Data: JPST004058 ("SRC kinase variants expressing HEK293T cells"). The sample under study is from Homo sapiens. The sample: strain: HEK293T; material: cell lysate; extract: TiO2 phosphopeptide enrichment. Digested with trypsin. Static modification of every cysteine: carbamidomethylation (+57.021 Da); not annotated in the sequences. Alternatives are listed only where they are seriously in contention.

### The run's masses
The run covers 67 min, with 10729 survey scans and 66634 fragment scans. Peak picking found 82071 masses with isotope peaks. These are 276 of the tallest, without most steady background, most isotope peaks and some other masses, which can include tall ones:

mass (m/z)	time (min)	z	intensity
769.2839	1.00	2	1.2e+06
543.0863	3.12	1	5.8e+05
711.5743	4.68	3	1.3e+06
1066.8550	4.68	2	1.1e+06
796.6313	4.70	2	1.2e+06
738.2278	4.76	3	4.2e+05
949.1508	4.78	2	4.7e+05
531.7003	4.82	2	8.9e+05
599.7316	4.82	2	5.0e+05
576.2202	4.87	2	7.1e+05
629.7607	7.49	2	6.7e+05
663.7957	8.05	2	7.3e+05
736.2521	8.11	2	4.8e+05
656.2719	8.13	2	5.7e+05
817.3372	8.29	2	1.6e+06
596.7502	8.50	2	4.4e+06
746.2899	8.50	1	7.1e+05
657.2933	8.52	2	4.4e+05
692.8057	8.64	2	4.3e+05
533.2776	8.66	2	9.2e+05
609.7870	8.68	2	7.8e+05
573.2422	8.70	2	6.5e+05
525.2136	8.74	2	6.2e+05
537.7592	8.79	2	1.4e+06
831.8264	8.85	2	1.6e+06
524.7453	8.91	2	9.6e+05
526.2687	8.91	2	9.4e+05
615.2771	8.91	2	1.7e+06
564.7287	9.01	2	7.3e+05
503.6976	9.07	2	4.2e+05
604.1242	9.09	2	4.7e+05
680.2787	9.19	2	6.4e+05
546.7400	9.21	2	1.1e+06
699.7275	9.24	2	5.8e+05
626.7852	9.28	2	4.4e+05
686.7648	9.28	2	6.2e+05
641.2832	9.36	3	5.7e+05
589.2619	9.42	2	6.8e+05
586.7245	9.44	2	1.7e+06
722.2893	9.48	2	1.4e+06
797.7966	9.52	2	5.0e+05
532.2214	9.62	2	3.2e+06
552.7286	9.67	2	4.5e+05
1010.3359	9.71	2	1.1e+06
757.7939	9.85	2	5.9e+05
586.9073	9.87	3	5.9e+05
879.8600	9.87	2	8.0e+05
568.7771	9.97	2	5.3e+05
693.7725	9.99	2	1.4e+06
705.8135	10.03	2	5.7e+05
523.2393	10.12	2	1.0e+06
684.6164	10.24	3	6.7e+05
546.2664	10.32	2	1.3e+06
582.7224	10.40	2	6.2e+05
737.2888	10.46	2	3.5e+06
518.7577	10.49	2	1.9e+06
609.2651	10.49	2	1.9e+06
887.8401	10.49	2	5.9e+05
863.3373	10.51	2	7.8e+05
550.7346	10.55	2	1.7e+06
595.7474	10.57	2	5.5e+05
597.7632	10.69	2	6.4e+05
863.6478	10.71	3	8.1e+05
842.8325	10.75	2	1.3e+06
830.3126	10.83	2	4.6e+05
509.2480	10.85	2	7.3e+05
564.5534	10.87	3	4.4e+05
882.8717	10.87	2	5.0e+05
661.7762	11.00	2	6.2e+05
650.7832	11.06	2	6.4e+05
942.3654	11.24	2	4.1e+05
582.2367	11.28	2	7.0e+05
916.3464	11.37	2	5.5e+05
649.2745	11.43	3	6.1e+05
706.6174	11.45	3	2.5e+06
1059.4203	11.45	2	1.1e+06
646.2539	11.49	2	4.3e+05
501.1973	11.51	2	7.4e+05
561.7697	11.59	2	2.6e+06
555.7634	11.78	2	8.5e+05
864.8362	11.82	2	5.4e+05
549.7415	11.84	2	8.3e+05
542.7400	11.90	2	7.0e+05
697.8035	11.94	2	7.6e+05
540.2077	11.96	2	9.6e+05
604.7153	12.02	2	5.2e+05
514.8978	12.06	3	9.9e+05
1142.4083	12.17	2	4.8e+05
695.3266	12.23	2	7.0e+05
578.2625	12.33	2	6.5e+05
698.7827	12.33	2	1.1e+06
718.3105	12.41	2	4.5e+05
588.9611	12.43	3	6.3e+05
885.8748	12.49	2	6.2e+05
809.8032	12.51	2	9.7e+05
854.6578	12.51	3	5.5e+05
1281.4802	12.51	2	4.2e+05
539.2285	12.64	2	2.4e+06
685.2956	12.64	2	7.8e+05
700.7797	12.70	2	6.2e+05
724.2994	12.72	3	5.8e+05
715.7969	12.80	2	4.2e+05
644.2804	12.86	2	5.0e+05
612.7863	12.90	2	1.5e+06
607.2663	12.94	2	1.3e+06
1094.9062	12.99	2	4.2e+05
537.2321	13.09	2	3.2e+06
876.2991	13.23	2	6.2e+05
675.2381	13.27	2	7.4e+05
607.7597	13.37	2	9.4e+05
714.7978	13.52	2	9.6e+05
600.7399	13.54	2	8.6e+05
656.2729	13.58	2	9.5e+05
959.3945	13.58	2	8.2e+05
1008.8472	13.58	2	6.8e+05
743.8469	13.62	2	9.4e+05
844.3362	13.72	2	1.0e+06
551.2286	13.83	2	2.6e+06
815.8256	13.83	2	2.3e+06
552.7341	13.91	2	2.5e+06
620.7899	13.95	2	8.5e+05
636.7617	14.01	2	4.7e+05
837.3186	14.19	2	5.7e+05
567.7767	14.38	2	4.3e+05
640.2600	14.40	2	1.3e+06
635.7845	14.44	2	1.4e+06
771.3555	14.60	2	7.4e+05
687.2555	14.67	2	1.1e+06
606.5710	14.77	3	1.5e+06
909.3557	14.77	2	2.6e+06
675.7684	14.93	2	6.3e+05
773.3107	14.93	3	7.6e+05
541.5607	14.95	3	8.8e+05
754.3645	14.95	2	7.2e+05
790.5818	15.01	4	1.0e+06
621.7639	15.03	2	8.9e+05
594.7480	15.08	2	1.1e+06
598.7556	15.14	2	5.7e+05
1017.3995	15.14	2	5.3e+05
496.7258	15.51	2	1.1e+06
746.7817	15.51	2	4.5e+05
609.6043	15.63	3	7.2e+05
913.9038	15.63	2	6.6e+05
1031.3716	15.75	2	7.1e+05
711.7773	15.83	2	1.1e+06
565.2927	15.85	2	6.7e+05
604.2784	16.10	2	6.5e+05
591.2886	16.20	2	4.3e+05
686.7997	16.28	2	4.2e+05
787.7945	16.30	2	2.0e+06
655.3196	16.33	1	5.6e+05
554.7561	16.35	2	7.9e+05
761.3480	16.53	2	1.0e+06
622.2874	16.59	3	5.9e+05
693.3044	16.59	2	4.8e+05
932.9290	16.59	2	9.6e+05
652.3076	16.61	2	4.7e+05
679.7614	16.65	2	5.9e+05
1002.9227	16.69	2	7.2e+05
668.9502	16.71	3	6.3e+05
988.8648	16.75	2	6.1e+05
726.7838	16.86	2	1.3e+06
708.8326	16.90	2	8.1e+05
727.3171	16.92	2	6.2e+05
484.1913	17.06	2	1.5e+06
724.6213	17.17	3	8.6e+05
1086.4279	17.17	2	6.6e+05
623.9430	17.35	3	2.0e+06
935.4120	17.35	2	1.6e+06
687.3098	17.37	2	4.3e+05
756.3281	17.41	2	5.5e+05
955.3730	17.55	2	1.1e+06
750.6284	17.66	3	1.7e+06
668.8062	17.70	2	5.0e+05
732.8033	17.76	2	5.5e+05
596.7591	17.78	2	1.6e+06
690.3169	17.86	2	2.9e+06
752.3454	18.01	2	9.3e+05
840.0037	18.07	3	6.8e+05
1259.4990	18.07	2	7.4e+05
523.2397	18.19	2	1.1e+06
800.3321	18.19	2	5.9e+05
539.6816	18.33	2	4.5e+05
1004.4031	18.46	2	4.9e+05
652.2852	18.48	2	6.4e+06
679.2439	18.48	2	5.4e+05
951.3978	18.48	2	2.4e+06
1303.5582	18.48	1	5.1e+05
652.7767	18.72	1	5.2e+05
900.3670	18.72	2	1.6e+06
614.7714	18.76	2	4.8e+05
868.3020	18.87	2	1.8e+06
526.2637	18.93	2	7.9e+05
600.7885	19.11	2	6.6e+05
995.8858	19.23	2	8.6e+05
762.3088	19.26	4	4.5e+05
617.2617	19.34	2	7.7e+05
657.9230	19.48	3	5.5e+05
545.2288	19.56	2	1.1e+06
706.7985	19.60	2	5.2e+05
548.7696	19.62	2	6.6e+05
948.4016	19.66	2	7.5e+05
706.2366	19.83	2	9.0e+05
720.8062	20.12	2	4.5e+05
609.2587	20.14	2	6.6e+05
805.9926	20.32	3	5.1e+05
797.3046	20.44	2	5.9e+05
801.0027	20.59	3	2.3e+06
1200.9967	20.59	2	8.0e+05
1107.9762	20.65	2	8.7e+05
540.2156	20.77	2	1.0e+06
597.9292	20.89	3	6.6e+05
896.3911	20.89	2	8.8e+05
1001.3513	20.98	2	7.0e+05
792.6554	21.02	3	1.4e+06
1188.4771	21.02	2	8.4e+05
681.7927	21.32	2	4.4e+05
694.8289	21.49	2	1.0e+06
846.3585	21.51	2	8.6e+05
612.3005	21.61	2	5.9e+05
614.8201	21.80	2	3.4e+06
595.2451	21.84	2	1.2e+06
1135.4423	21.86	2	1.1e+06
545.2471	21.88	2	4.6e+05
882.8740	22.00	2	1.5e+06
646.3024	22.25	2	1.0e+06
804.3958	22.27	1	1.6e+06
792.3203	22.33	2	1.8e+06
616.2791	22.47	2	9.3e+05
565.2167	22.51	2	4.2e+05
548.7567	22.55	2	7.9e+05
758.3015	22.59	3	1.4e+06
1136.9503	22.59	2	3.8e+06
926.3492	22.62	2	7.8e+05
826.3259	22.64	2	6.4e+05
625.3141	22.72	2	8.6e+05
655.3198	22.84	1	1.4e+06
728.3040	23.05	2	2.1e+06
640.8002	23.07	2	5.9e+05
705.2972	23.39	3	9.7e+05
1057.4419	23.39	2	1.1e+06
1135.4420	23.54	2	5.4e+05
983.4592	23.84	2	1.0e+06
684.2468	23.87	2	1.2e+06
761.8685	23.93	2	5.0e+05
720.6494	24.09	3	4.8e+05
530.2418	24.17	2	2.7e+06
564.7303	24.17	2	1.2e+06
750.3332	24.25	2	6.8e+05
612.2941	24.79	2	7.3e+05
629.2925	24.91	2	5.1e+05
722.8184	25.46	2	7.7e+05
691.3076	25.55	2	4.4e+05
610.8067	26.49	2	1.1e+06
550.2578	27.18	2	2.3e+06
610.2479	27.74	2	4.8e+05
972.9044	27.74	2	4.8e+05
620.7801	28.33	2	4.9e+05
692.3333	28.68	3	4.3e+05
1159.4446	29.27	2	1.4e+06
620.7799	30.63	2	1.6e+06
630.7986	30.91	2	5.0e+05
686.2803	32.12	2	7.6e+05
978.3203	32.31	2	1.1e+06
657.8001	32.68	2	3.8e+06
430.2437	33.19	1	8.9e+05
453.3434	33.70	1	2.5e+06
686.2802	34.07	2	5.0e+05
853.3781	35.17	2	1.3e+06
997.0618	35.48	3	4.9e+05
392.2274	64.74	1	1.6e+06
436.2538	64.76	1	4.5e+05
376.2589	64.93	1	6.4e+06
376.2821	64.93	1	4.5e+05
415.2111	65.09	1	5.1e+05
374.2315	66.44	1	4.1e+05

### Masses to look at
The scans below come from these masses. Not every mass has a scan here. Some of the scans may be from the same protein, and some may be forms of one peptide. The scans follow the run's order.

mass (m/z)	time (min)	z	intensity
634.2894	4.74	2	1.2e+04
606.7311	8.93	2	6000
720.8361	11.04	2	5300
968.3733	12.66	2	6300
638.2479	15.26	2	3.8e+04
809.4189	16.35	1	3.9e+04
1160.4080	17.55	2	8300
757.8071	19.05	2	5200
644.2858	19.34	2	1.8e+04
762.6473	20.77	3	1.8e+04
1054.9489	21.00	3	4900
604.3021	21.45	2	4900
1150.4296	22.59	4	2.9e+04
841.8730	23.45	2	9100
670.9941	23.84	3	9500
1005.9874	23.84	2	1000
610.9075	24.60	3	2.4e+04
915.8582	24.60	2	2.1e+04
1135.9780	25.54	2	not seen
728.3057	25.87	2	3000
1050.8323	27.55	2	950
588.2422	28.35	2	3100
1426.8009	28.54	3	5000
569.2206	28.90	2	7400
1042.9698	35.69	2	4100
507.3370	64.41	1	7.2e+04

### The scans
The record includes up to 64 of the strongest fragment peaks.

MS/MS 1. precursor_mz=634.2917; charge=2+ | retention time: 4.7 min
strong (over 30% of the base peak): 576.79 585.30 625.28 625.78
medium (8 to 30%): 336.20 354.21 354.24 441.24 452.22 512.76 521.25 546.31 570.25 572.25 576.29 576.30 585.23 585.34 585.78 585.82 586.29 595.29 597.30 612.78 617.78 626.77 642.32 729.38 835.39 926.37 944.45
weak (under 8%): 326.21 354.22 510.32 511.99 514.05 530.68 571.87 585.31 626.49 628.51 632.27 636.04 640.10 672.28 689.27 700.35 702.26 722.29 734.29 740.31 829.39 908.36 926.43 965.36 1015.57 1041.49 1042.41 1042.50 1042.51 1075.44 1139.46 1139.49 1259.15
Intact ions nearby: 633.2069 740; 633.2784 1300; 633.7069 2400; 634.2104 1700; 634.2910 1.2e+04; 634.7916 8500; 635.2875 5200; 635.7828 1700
Candidate: KPQSSS[Phospho]TEPAR - 65%; or KPQSSST[Phospho]EPAR - 25%; or KPQSS[Phospho]STEPAR - 10%
From: Hepatoma-derived growth factor-related protein 2 (HDGFL2, Q7Z4V5)
Fragment annotation, assuming the first: 585.30: precursor-H3PO4 2+, 625.78: precursor-NH3 2+, 625.28: precursor-H2O 2+, 570.25: y10 2+, 944.45: y9-H3PO4, 521.25: y10-H3PO4 2+, 642.32: y6-H3PO4, 354.21: b3, 597.30: b6-H3PO4, 336.20: b3-H2O, 441.24: b4, 722.29: y6-H2O, 740.31: y6, 1139.46: y10, 1075.44: b10-H2O, 1042.41: y9, 1041.49: y10-H3PO4

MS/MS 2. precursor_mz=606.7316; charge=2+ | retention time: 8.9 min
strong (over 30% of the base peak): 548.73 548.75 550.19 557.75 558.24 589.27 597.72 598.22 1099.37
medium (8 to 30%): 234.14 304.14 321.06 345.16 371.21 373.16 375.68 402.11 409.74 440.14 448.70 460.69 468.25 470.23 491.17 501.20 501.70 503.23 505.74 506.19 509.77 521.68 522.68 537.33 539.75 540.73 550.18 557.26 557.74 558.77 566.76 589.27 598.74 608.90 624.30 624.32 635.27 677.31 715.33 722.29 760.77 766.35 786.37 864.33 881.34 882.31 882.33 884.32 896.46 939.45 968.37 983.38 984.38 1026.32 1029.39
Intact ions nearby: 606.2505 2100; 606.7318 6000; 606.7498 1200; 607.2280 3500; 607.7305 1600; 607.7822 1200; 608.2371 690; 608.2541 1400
Candidate: LGCCSS[Phospho]PHSK - 85%; or LGCCS[Phospho]SPHSK - 10%
From: NEDD4-binding protein 1 (N4BP1, O75113)
Fragment annotation, assuming the first: 550.19: y9 2+, 598.22: precursor-NH3 2+, 1099.37: y9, 597.72: precursor-H2O 2+, 558.24: precursor-H3PO4 2+ iso1, 557.74: precursor-H3PO4 2+, 501.70: y9-H3PO4 2+ iso1, 624.30: y6-H3PO4, 468.25: y4, 491.17: b4, 881.34: b8-H3PO4, 501.20: y9-H3PO4 2+, 968.37: b9-H3PO4, 371.21: y3, 722.29: y6, 882.31: y7, 234.14: y2, 521.68: y8 2+

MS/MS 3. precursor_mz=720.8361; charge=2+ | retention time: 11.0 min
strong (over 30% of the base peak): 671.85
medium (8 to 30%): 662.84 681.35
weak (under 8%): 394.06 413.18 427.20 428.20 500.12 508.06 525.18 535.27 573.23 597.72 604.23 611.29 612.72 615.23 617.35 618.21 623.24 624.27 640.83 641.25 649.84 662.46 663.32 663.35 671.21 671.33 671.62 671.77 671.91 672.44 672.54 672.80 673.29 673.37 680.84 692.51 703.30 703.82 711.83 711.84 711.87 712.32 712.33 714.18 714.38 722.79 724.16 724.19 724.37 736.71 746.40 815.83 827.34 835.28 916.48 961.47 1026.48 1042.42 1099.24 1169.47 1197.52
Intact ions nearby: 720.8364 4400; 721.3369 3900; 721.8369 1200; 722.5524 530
Candidate: RSNS[Phospho]TTQVSQPR - 75%; or RS[Phospho]NSTTQVSQPR - 15%
From: Centrosomal protein of 131 kDa (CEP131, Q9UPN4)
Fragment annotation, assuming the first: 671.85: precursor-H3PO4 2+, 712.32: precursor-NH3 2+, 427.20: b4-H3PO4, 525.18: b4, 711.83: precursor-H2O 2+, 916.48: y8, 1197.52: y10, 1169.47: b10, 714.38: y6

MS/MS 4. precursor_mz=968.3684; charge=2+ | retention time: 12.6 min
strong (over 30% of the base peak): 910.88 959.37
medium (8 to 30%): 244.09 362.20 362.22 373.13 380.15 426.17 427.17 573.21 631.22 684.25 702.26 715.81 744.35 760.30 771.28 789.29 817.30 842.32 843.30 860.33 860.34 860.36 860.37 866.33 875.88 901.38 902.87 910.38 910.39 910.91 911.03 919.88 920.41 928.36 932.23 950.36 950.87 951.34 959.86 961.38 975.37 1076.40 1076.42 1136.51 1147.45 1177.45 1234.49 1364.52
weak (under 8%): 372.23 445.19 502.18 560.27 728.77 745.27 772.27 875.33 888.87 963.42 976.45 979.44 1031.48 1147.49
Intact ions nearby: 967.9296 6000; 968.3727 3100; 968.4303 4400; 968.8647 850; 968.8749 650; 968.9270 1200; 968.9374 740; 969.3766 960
Candidate: EGGEAEESATDTTS[Phospho]ETNK - 90%
From: Phosphoprotein associated with glycosphingolipid-enriched microdomains 1 (PAG1, Q9NWQ8)
Fragment annotation: 959.37: precursor-H2O 2+, 959.86: precursor-NH3 2+, 975.37: y8, 702.26: b7, 684.25: b7-H2O, 1147.45: y10, 1076.42: y9, 842.32: b9-H2O, 961.38: b10, 789.29: b8, 860.34: y7, 573.21: b6, 1076.40: b11, 1136.51: y11-H3PO4, 1234.49: y11, 771.28: b8-H2O, 362.20: y3, 860.33: b9, 244.09: b3, 373.13: b4, 426.17: b5-H2O, 866.33: y16-H2O 2+, 1177.45: b12, 843.30: y7-NH3, 560.27: y5-H3PO4, 875.33: y16 2+

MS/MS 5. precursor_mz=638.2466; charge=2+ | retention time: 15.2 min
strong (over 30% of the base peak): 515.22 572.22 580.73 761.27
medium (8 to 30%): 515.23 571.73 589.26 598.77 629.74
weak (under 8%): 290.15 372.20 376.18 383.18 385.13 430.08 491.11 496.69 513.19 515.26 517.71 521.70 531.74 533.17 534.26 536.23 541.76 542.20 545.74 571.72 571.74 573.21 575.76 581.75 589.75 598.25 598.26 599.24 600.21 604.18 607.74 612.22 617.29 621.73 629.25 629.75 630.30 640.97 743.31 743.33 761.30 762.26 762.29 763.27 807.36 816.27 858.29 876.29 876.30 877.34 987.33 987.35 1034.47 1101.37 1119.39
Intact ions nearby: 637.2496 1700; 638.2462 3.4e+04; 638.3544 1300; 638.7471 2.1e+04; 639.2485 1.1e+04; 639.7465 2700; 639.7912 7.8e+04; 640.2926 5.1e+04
Candidate: DQRDPMY[Phospho]DR - 99%
From: Nuclear receptor coactivator 5 (NCOA5, Q9HCD5)
Fragment annotation: 580.73: y8 2+, 572.22: y8-NH3 2+, 761.27: y5, 515.22: b4, 629.74: precursor-NH3 2+, 571.73: y8-H2O 2+, 589.26: precursor-H3PO4 2+, 533.17: y3, 1101.37: b8, 372.20: a3, 290.15: y2, 743.31: b6, 629.75: precursor-H2O 2+ iso1, 858.29: y6-H2O, 629.25: precursor-H2O 2+, 876.30: y6

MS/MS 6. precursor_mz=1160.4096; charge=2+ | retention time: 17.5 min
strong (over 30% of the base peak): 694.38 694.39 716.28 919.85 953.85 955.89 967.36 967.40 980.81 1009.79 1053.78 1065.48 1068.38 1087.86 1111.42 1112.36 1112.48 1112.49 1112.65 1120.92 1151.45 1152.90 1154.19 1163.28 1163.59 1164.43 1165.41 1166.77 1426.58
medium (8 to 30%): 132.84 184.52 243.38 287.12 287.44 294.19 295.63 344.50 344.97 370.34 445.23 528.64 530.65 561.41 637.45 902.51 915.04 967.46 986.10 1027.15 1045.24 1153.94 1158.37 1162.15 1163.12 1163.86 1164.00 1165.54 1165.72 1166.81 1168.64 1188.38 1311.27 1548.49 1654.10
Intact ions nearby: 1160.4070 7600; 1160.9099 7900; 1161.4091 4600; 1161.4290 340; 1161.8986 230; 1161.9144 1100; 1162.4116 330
Candidate: no peptide assigned

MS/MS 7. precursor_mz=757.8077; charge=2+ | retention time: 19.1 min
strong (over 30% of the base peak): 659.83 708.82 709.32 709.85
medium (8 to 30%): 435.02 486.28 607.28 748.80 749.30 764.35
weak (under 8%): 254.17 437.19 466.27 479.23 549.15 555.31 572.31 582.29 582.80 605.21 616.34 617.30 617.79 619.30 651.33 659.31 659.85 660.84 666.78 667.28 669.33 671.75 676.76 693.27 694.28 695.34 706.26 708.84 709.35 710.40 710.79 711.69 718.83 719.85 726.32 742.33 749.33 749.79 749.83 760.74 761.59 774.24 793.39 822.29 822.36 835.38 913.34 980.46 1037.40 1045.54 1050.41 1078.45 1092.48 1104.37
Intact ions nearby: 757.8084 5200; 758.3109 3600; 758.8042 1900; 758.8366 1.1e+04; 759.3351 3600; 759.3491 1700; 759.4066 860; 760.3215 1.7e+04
Candidate: LRS[Phospho]FS[Phospho]ASQSTDR - 55%; or LRS[Phospho]FSASQS[Phospho]TDR - 10%; or LRS[Phospho]FSASQST[Phospho]DR - 10%; or LRS[Phospho]FSAS[Phospho]QSTDR - 5%; or another sequence or form - 20%
From: Zinc finger and BTB domain-containing protein 21 (ZBTB21, Q9ULJ3), if the peptide is right
Fragment annotation, assuming the first: 709.32: precursor-H3PO4 2+ iso1, 708.82: precursor-H3PO4 2+, 764.35: y7, 486.28: b4-H3PO4, 748.80: precursor-H2O 2+, 749.30: precursor-NH3 2+, 913.34: y8-H2O, 437.19: b3, 1037.40: b8, 822.29: b6

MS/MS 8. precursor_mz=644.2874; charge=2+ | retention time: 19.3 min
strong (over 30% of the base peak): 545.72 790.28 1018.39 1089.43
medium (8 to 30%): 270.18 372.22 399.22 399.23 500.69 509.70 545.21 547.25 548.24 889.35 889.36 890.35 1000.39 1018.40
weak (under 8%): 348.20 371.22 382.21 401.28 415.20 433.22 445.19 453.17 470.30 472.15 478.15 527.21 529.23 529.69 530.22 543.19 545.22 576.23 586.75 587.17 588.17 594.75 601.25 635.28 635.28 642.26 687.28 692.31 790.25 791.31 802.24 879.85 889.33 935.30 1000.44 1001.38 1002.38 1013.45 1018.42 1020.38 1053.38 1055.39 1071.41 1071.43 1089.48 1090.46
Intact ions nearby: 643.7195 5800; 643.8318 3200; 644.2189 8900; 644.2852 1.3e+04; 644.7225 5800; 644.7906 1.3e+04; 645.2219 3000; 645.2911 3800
Candidate: VVAEVY[Phospho]DQER - 99%
From: Poly(U)-binding-splicing factor PUF60 (PUF60, Q9UHX1)
Fragment annotation: 1089.43: y8, 790.28: y5, 1018.39: y7, 547.25: y4, 890.35: y6 iso1, 889.35: y6, 399.22: b4, 509.70: y7 2+, 270.18: b3, 1000.39: y7-H2O, 500.69: y7-H2O 2+, 545.21: y8 2+, 594.75: y9 2+, 415.20: y3-NH3, 635.28: precursor-H2O 2+, 1002.38: y7-NH3 iso1, 1001.38: y7-NH3, 529.23: y4-H2O, 543.19: internal AEVY[Phospho], 587.17: internal EVY[Phospho]D, 1071.41: y8-H2O, 530.22: y4-NH3

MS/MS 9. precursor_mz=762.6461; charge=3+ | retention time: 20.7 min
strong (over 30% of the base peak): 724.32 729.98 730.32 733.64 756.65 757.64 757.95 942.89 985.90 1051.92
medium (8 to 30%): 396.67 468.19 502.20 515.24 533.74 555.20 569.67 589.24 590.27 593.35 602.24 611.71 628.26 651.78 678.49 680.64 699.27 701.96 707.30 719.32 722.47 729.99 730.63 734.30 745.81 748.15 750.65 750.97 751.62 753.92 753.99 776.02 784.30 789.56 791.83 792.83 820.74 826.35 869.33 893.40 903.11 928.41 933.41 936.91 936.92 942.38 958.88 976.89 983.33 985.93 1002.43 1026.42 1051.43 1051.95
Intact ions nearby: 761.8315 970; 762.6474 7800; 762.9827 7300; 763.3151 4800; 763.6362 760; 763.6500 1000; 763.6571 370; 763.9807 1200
Candidate: SPMSTNSSVHTGS[Phospho]DVEQDAEK - 35%; or SPMSTNSSVHT[Phospho]GSDVEQDAEK - 30%; or SPMSTNSS[Phospho]VHTGSDVEQDAEK - 10%; or SPMSTNS[Phospho]SVHTGSDVEQDAEK - 10%; or another sequence or form - 15%
From: MYND-type zinc finger-containing chromatin reader ZMYND8 (ZMYND8, Q9ULU4)
Fragment annotation, assuming the first: 730.32: precursor-H3PO4 3+ iso1, 733.64: y20 3+, 985.90: y18 2+, 729.98: precursor-H3PO4 3+, 756.65: precursor-H2O 3+, 719.32: y6, 893.40: y17-H3PO4 2+, 942.38: y17 2+, 936.91: y18-H3PO4 2+, 933.41: y8, 784.30: b15 2+, 590.27: y5, 1002.43: y9-H3PO4, 976.89: y18-H2O 2+, 1051.43: y19 2+

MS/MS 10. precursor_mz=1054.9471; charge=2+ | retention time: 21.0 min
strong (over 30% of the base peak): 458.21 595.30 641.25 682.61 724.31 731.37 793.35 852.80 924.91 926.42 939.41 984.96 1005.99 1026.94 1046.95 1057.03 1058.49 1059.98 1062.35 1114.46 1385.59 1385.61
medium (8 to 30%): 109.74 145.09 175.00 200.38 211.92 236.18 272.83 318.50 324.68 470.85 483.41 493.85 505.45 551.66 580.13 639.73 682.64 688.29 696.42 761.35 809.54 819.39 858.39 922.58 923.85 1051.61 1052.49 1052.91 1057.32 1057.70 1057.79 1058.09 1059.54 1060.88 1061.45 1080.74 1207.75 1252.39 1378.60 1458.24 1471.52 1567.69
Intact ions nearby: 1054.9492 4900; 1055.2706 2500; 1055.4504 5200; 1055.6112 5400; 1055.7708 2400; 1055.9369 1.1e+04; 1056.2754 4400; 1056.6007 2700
Candidate: TCPVHESPSGIDTSETS[Phospho]PK - 55%; or TCPVHESPSGIDTS[Phospho]ETSPK - 15%; or TCPVHESPSGIDTSET[Phospho]SPK - 10%; or TCPVHESPSGIDT[Phospho]SETSPK - 5%; or another sequence or form - 15%
From: GON-4-like protein (GON4L, Q3T8J9)
Fragment annotation, assuming the first: 1385.59: y13, 724.31: b6, 641.25: y5, 731.37: y7-H3PO4, 1114.46: y10, 458.21: b4

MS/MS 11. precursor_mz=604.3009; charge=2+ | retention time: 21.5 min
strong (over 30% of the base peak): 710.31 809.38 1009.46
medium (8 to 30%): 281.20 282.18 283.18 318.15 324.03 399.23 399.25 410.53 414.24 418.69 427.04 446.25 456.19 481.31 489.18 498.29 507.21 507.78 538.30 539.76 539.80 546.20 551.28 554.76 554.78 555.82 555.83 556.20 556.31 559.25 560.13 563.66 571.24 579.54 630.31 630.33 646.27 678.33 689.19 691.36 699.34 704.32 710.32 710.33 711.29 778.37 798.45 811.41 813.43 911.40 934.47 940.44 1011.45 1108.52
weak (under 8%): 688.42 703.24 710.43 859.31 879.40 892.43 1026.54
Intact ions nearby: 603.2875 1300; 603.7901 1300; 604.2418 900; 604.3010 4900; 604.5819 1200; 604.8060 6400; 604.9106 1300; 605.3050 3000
Compared with scan 8, the neutral mass is about 79.97 Da lighter. Recurring here: scan 8's b4. Shifted by that mass, divided by the ion's charge: scan 8's y5 to 710.31, y6 to 809.38, y8 to 1009.46, y9 2+ to 554.76.
Candidate: VVAEVYDQER - 90%
From: Poly(U)-binding-splicing factor PUF60 (PUF60, Q9UHX1)
Fragment annotation: 1009.46: y8, 710.31: y5, 809.38: y6, 507.21: internal EVYD, 1108.52: y9, 554.76: y9 2+, 399.23: b4, 498.29: b5

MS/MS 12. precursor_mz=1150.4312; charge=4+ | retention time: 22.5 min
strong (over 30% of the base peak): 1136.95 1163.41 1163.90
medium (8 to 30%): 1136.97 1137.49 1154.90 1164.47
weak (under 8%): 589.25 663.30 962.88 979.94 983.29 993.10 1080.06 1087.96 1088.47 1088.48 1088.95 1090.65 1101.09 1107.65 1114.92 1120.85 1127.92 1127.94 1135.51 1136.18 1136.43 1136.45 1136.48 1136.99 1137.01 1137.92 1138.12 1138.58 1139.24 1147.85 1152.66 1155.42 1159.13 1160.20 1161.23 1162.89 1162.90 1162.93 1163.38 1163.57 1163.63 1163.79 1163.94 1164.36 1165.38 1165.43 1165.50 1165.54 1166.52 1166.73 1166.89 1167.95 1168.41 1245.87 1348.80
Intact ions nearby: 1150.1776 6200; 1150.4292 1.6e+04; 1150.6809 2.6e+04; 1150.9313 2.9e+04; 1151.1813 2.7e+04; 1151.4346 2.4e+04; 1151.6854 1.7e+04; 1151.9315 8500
Candidate: no reliable match

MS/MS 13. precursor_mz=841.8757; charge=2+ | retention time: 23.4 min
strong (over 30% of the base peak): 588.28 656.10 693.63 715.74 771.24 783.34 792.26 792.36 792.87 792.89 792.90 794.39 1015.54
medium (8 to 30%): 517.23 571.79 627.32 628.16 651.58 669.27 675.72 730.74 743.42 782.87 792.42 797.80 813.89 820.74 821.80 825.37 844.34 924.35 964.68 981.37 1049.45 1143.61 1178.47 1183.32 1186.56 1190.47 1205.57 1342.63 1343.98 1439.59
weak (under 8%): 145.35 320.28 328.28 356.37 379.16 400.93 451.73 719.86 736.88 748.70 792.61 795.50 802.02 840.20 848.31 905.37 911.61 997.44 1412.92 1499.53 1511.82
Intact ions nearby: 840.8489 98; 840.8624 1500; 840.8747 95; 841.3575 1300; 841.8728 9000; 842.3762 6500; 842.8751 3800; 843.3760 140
Candidate: GGCVS[Phospho]PERGPTFNPK - 90%
From: Zinc finger protein 777 (ZNF777, Q9ULD5)
Fragment annotation: 792.89: precursor-H3PO4 2+, 825.37: b8-H3PO4, 571.79: y10 2+, 669.27: b7-H3PO4, 1439.59: b13, 1178.47: b11

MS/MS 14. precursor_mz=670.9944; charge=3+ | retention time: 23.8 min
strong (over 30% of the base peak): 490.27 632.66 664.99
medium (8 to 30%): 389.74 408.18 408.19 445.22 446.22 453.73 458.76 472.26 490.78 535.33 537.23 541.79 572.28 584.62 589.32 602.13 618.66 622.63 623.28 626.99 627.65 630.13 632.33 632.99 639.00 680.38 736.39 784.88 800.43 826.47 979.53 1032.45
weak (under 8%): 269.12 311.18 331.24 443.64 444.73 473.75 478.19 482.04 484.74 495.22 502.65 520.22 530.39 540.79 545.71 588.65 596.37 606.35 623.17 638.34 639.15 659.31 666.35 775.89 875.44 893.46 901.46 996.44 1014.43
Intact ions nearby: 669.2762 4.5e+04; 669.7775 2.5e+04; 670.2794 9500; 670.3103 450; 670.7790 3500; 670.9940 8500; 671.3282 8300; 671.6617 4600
Candidate: QPAQELS[Phospho]PTPGGTAHQALK - 90%
From: Centrosomal protein of 131 kDa (CEP131, Q9UPN4)
Fragment annotation: 490.27: y10 2+, 664.99: precursor-H2O 3+, 979.53: y10, 784.88: y15-H2O 2+, 589.32: y12 2+, 680.38: y14-H3PO4 2+, 408.19: b4-NH3, 537.23: b5-NH3, 1032.45: b9, 572.28: y16 3+, 540.79: y11 2+, 331.24: y3, 638.34: precursor-H3PO4 3+, 1014.43: b9-H2O

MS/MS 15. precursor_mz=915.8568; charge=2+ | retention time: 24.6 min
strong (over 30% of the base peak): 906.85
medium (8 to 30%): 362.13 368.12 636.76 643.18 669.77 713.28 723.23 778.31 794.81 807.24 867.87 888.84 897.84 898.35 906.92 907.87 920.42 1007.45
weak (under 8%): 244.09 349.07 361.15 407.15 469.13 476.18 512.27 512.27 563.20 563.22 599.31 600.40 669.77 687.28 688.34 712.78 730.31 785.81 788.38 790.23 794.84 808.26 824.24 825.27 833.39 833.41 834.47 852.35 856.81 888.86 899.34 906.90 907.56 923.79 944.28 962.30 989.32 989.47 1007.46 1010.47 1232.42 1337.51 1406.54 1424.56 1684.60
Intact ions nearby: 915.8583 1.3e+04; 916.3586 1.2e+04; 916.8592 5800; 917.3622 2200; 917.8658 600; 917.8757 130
Candidate: ENYSSY[Phospho]SSFSSPHMK - 85%; or ENYSS[Phospho]YSSFSSPHMK - 10%
From: DBIRD complex subunit ZNF326 (ZNF326, Q5BKZ1)
Fragment annotation, assuming the first: 906.85: precursor-H2O 2+, 713.28: y12 2+ iso1, 920.42: y8, 1684.60: b14, 785.81: y13-NH3 2+, 712.78: y12 2+, 563.20: b5-H2O, 833.39: y7, 1007.46: y9, 824.24: b6, 476.18: b4-H2O, 244.09: b2, 1424.56: y12, 407.15: b3, 1232.42: b10, 1406.54: y12-H2O, 512.27: y4, 599.31: y5, 989.47: y9-H2O, 1337.51: y11

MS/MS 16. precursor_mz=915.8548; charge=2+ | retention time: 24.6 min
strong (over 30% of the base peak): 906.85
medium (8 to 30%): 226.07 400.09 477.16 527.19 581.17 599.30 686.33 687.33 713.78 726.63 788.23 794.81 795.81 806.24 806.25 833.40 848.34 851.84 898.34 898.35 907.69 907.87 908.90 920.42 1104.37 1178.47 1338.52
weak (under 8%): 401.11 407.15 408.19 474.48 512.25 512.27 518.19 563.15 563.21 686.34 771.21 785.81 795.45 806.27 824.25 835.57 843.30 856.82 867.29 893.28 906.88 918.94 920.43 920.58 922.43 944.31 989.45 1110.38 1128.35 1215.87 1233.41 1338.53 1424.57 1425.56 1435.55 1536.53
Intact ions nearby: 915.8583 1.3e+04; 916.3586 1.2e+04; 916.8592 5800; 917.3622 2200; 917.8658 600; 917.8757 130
Same precursor as scan 15 and at about the same time. Recurring here: that scan's b3, b6, y4, y5, y7, y8 and y12.
Candidate: ENYSSY[Phospho]SSFSSPHMK - 90%
From: DBIRD complex subunit ZNF326 (ZNF326, Q5BKZ1)
Fragment annotation: 906.85: precursor-H2O 2+, 833.40: y7, 686.33: y6, 599.30: y5, 581.17: internal YSSY[Phospho], 477.16: b4-NH3, 806.24: b6-H2O, 824.25: b6, 989.45: y9-H2O, 785.81: y13-NH3 2+, 563.21: b5-H2O, 512.27: y4, 408.19: y7-H2O 2+, 1536.53: b13-NH3, 893.28: b7-H2O, 1425.56: y12 iso1, 1128.35: b9-NH3, 1424.57: y12, 407.15: b3, 920.43: y8

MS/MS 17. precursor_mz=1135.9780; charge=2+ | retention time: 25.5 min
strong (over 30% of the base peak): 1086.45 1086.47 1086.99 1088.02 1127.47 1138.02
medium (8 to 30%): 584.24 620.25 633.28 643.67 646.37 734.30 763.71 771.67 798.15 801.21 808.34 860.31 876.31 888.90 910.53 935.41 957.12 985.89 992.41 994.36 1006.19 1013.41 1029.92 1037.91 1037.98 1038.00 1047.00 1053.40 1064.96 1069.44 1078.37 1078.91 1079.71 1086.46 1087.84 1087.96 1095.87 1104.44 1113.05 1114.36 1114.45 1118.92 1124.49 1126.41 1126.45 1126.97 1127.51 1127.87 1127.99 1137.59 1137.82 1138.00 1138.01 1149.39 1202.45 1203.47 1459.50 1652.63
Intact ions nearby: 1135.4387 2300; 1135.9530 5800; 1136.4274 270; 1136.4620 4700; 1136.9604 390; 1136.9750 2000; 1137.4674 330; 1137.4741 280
Candidate: S[Phospho]FSASQSTDREGAS[Phospho]PVTEVR - 20%; or SFS[Phospho]ASQSTDREGAS[Phospho]PVTEVR - 15%; or SFSASQS[Phospho]TDREGAS[Phospho]PVTEVR - 5%; or SFSAS[Phospho]QSTDREGAS[Phospho]PVTEVR - 5%; or another sequence or form - 55%
From: Zinc finger and BTB domain-containing protein 21 (ZBTB21, Q9ULJ3), if the peptide is right
Fragment annotation, assuming the first: 1086.99: precursor-H3PO4 2+, 1127.47: precursor-NH3 2+, 1126.97: precursor-H2O 2+, 935.41: y17 2+, 1124.49: y10, 876.31: b8

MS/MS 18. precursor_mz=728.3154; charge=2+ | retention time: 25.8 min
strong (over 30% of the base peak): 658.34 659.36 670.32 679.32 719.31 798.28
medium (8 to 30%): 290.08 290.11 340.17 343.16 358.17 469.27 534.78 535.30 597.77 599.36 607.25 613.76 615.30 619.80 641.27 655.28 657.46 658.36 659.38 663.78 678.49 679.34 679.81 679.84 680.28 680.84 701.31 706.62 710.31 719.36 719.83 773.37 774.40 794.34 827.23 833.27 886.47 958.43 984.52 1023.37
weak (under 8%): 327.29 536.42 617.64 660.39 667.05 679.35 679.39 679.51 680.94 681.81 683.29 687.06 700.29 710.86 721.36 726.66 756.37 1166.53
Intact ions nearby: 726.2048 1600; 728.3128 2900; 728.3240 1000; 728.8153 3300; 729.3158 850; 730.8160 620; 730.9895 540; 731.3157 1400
Candidate: ECLS[Phospho]LDPEERK - 99%
From: Nuclear receptor coactivator 7 (NCOA7, Q8NI08)
Fragment annotation: 679.32: precursor-H3PO4 2+, 719.31: precursor-H2O 2+, 798.28: b6, 773.37: y6, 658.36: y5, 534.78: y9-H3PO4 2+, 290.08: b2, 663.78: y10 2+, 655.28: y10-NH3 2+, 886.47: y7, 700.29: b6-H3PO4, 1166.53: y9

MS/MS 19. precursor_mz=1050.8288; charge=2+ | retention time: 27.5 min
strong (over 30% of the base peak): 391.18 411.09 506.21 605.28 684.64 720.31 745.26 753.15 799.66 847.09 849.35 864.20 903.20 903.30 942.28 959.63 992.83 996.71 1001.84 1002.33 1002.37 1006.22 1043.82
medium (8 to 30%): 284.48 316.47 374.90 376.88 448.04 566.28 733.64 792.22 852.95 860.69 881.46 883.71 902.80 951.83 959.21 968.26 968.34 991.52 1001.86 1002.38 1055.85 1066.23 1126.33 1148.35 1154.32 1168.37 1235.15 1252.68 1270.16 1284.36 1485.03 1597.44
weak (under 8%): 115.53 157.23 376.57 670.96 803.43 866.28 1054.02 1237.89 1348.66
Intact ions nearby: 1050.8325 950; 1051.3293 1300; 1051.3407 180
Candidate: S[Phospho]ENEDDS[Phospho]EWEDVDDEK - 99%
From: Protein LTV1 homolog (LTV1, Q96GA3)
Fragment annotation: 1001.84: precursor-H3PO4 2+, 605.28: y5, 753.15: b6-NH3, 506.21: y4, 849.35: y7, 903.30: y14 2+ iso1, 391.18: y3, 411.09: b3, 720.31: y6, 902.80: y14 2+, 1154.32: b9-H3PO4, 968.26: b8-H3PO4, 1066.23: b8

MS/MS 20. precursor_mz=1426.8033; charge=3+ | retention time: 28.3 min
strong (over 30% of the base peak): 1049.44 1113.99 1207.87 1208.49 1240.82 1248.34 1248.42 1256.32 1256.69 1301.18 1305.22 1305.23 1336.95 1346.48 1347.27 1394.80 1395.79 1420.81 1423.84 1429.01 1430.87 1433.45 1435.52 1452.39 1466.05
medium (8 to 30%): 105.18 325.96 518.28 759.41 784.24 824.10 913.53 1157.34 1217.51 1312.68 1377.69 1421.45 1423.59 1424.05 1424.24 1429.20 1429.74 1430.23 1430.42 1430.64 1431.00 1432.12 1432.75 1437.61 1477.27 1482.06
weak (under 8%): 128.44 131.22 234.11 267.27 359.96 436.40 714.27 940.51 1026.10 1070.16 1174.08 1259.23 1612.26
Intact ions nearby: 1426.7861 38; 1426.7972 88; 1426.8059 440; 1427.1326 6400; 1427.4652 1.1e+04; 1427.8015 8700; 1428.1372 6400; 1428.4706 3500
Candidate: not identified

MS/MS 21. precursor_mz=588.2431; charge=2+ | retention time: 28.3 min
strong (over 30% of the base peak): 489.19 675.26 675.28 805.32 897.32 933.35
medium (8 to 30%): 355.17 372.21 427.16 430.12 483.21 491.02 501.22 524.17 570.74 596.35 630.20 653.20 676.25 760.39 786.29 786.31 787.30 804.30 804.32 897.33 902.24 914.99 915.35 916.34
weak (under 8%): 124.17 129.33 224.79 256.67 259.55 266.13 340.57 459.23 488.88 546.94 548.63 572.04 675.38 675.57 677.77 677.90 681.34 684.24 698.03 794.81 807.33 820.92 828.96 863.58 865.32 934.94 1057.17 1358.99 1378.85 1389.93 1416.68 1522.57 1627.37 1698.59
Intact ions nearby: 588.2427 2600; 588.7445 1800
Candidate: ELEEWY[Phospho]AR - 99%
From: Clathrin light chain A (CLTA, P09496)
Fragment annotation: 933.35: y6, 489.19: y3, 675.26: y4, 501.22: b4, 804.30: y5, 483.21: b4-H2O, 786.29: y5-H2O, 915.35: y6-H2O

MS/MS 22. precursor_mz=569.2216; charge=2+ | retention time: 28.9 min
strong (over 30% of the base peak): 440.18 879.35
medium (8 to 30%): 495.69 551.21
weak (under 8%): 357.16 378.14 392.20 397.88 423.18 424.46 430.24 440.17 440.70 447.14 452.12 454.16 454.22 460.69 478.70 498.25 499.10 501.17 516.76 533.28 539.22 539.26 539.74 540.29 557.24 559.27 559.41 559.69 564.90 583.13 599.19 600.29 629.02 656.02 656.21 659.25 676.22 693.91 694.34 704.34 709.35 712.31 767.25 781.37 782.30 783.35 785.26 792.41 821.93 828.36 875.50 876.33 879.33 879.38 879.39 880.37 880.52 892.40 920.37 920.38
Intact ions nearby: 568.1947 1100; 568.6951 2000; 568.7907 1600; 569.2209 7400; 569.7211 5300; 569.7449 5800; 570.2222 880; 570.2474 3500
Candidate: EEPY[Phospho]FGMGK - 95%
From: Alpha-ketoglutarate-dependent dioxygenase FTO (FTO, Q9C0B1)
Fragment annotation: 440.18: y7 2+, 879.35: y7, 785.26: b6-H2O, 676.22: internal PY[Phospho]FGM, 392.20: y4, 539.26: y5, 782.30: y6

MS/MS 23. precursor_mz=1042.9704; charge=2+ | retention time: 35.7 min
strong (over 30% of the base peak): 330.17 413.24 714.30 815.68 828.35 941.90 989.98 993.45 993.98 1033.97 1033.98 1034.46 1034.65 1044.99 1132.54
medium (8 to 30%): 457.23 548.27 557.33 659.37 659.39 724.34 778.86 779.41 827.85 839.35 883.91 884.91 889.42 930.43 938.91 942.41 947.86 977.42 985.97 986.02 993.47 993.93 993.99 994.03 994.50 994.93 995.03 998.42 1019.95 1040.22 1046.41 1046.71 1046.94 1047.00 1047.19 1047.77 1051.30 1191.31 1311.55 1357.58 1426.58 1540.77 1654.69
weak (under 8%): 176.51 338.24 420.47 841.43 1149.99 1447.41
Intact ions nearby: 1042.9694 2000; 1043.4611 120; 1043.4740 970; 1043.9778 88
Candidate: VETVKS[Phospho]DNKDDDIDIDAI - 99%
From: Eukaryotic translation initiation factor 5 (EIF5, P55010)
Fragment annotation: 993.98: precursor-H3PO4 2+, 941.90: b16 2+, 1034.46: precursor-NH3 2+, 330.17: b3, 413.24: y4-H2O, 1033.97: precursor-H2O 2+, 1132.54: y10, 1311.55: b11, 977.42: b17 2+, 839.35: b7, 778.86: b14-H3PO4 2+, 827.85: b14 2+, 457.23: internal DIDI, 659.37: y6, 1426.58: b12, 889.42: y8, 557.33: b5, 1654.69: b14

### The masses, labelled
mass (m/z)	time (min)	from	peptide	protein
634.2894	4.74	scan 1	KPQSSS[Phospho]TEPAR (site uncertain)	HDGFL2
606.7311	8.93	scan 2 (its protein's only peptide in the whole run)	LGCCSS[Phospho]PHSK (site uncertain)	N4BP1 (rests on one peptide)
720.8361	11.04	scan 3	RSNS[Phospho]TTQVSQPR (site uncertain)	CEP131
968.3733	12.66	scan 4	EGGEAEESATDTTS[Phospho]ETNK	PAG1
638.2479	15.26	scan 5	DQRDPMY[Phospho]DR	NCOA5
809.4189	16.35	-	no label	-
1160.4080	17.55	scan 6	no label	-
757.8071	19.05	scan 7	LRS[Phospho]FS[Phospho]ASQSTDR (uncertain)	ZBTB21, if the peptide is right
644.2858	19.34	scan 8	VVAEVY[Phospho]DQER	PUF60
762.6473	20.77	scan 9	SPMSTNSSVHTGS[Phospho]DVEQDAEK (site uncertain)	ZMYND8
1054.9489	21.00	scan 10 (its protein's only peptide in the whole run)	TCPVHESPSGIDTSETS[Phospho]PK (site uncertain)	GON4L (rests on one peptide)
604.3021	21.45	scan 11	VVAEVYDQER	PUF60
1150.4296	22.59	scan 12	no label	-
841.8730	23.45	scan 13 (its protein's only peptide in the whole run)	GGCVS[Phospho]PERGPTFNPK	ZNF777 (rests on one peptide)
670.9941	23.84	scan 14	QPAQELS[Phospho]PTPGGTAHQALK	CEP131
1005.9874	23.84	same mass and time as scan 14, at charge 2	QPAQELS[Phospho]PTPGGTAHQALK	CEP131
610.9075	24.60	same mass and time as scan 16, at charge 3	ENYSSY[Phospho]SSFSSPHMK	ZNF326
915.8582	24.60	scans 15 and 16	ENYSSY[Phospho]SSFSSPHMK	ZNF326
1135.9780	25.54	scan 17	S[Phospho]FSASQSTDREGAS[Phospho]PVTEVR (only a guess)	ZBTB21, if the peptide is right
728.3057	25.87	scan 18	ECLS[Phospho]LDPEERK	NCOA7
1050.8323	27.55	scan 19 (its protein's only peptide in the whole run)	S[Phospho]ENEDDS[Phospho]EWEDVDDEK	LTV1 (rests on one peptide)
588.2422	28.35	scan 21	ELEEWY[Phospho]AR	CLTA
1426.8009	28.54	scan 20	no label	-
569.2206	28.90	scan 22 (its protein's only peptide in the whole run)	EEPY[Phospho]FGMGK	FTO (rests on one peptide)
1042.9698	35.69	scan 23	VETVKS[Phospho]DNKDDDIDIDAI	EIF5
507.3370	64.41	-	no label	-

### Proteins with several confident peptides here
- Scans 3 and 14: 2 peptides of Centrosomal protein of 131 kDa (CEP131, Q9UPN4). These scans cover residues 75-86 and 375-393 of its 1083 residues.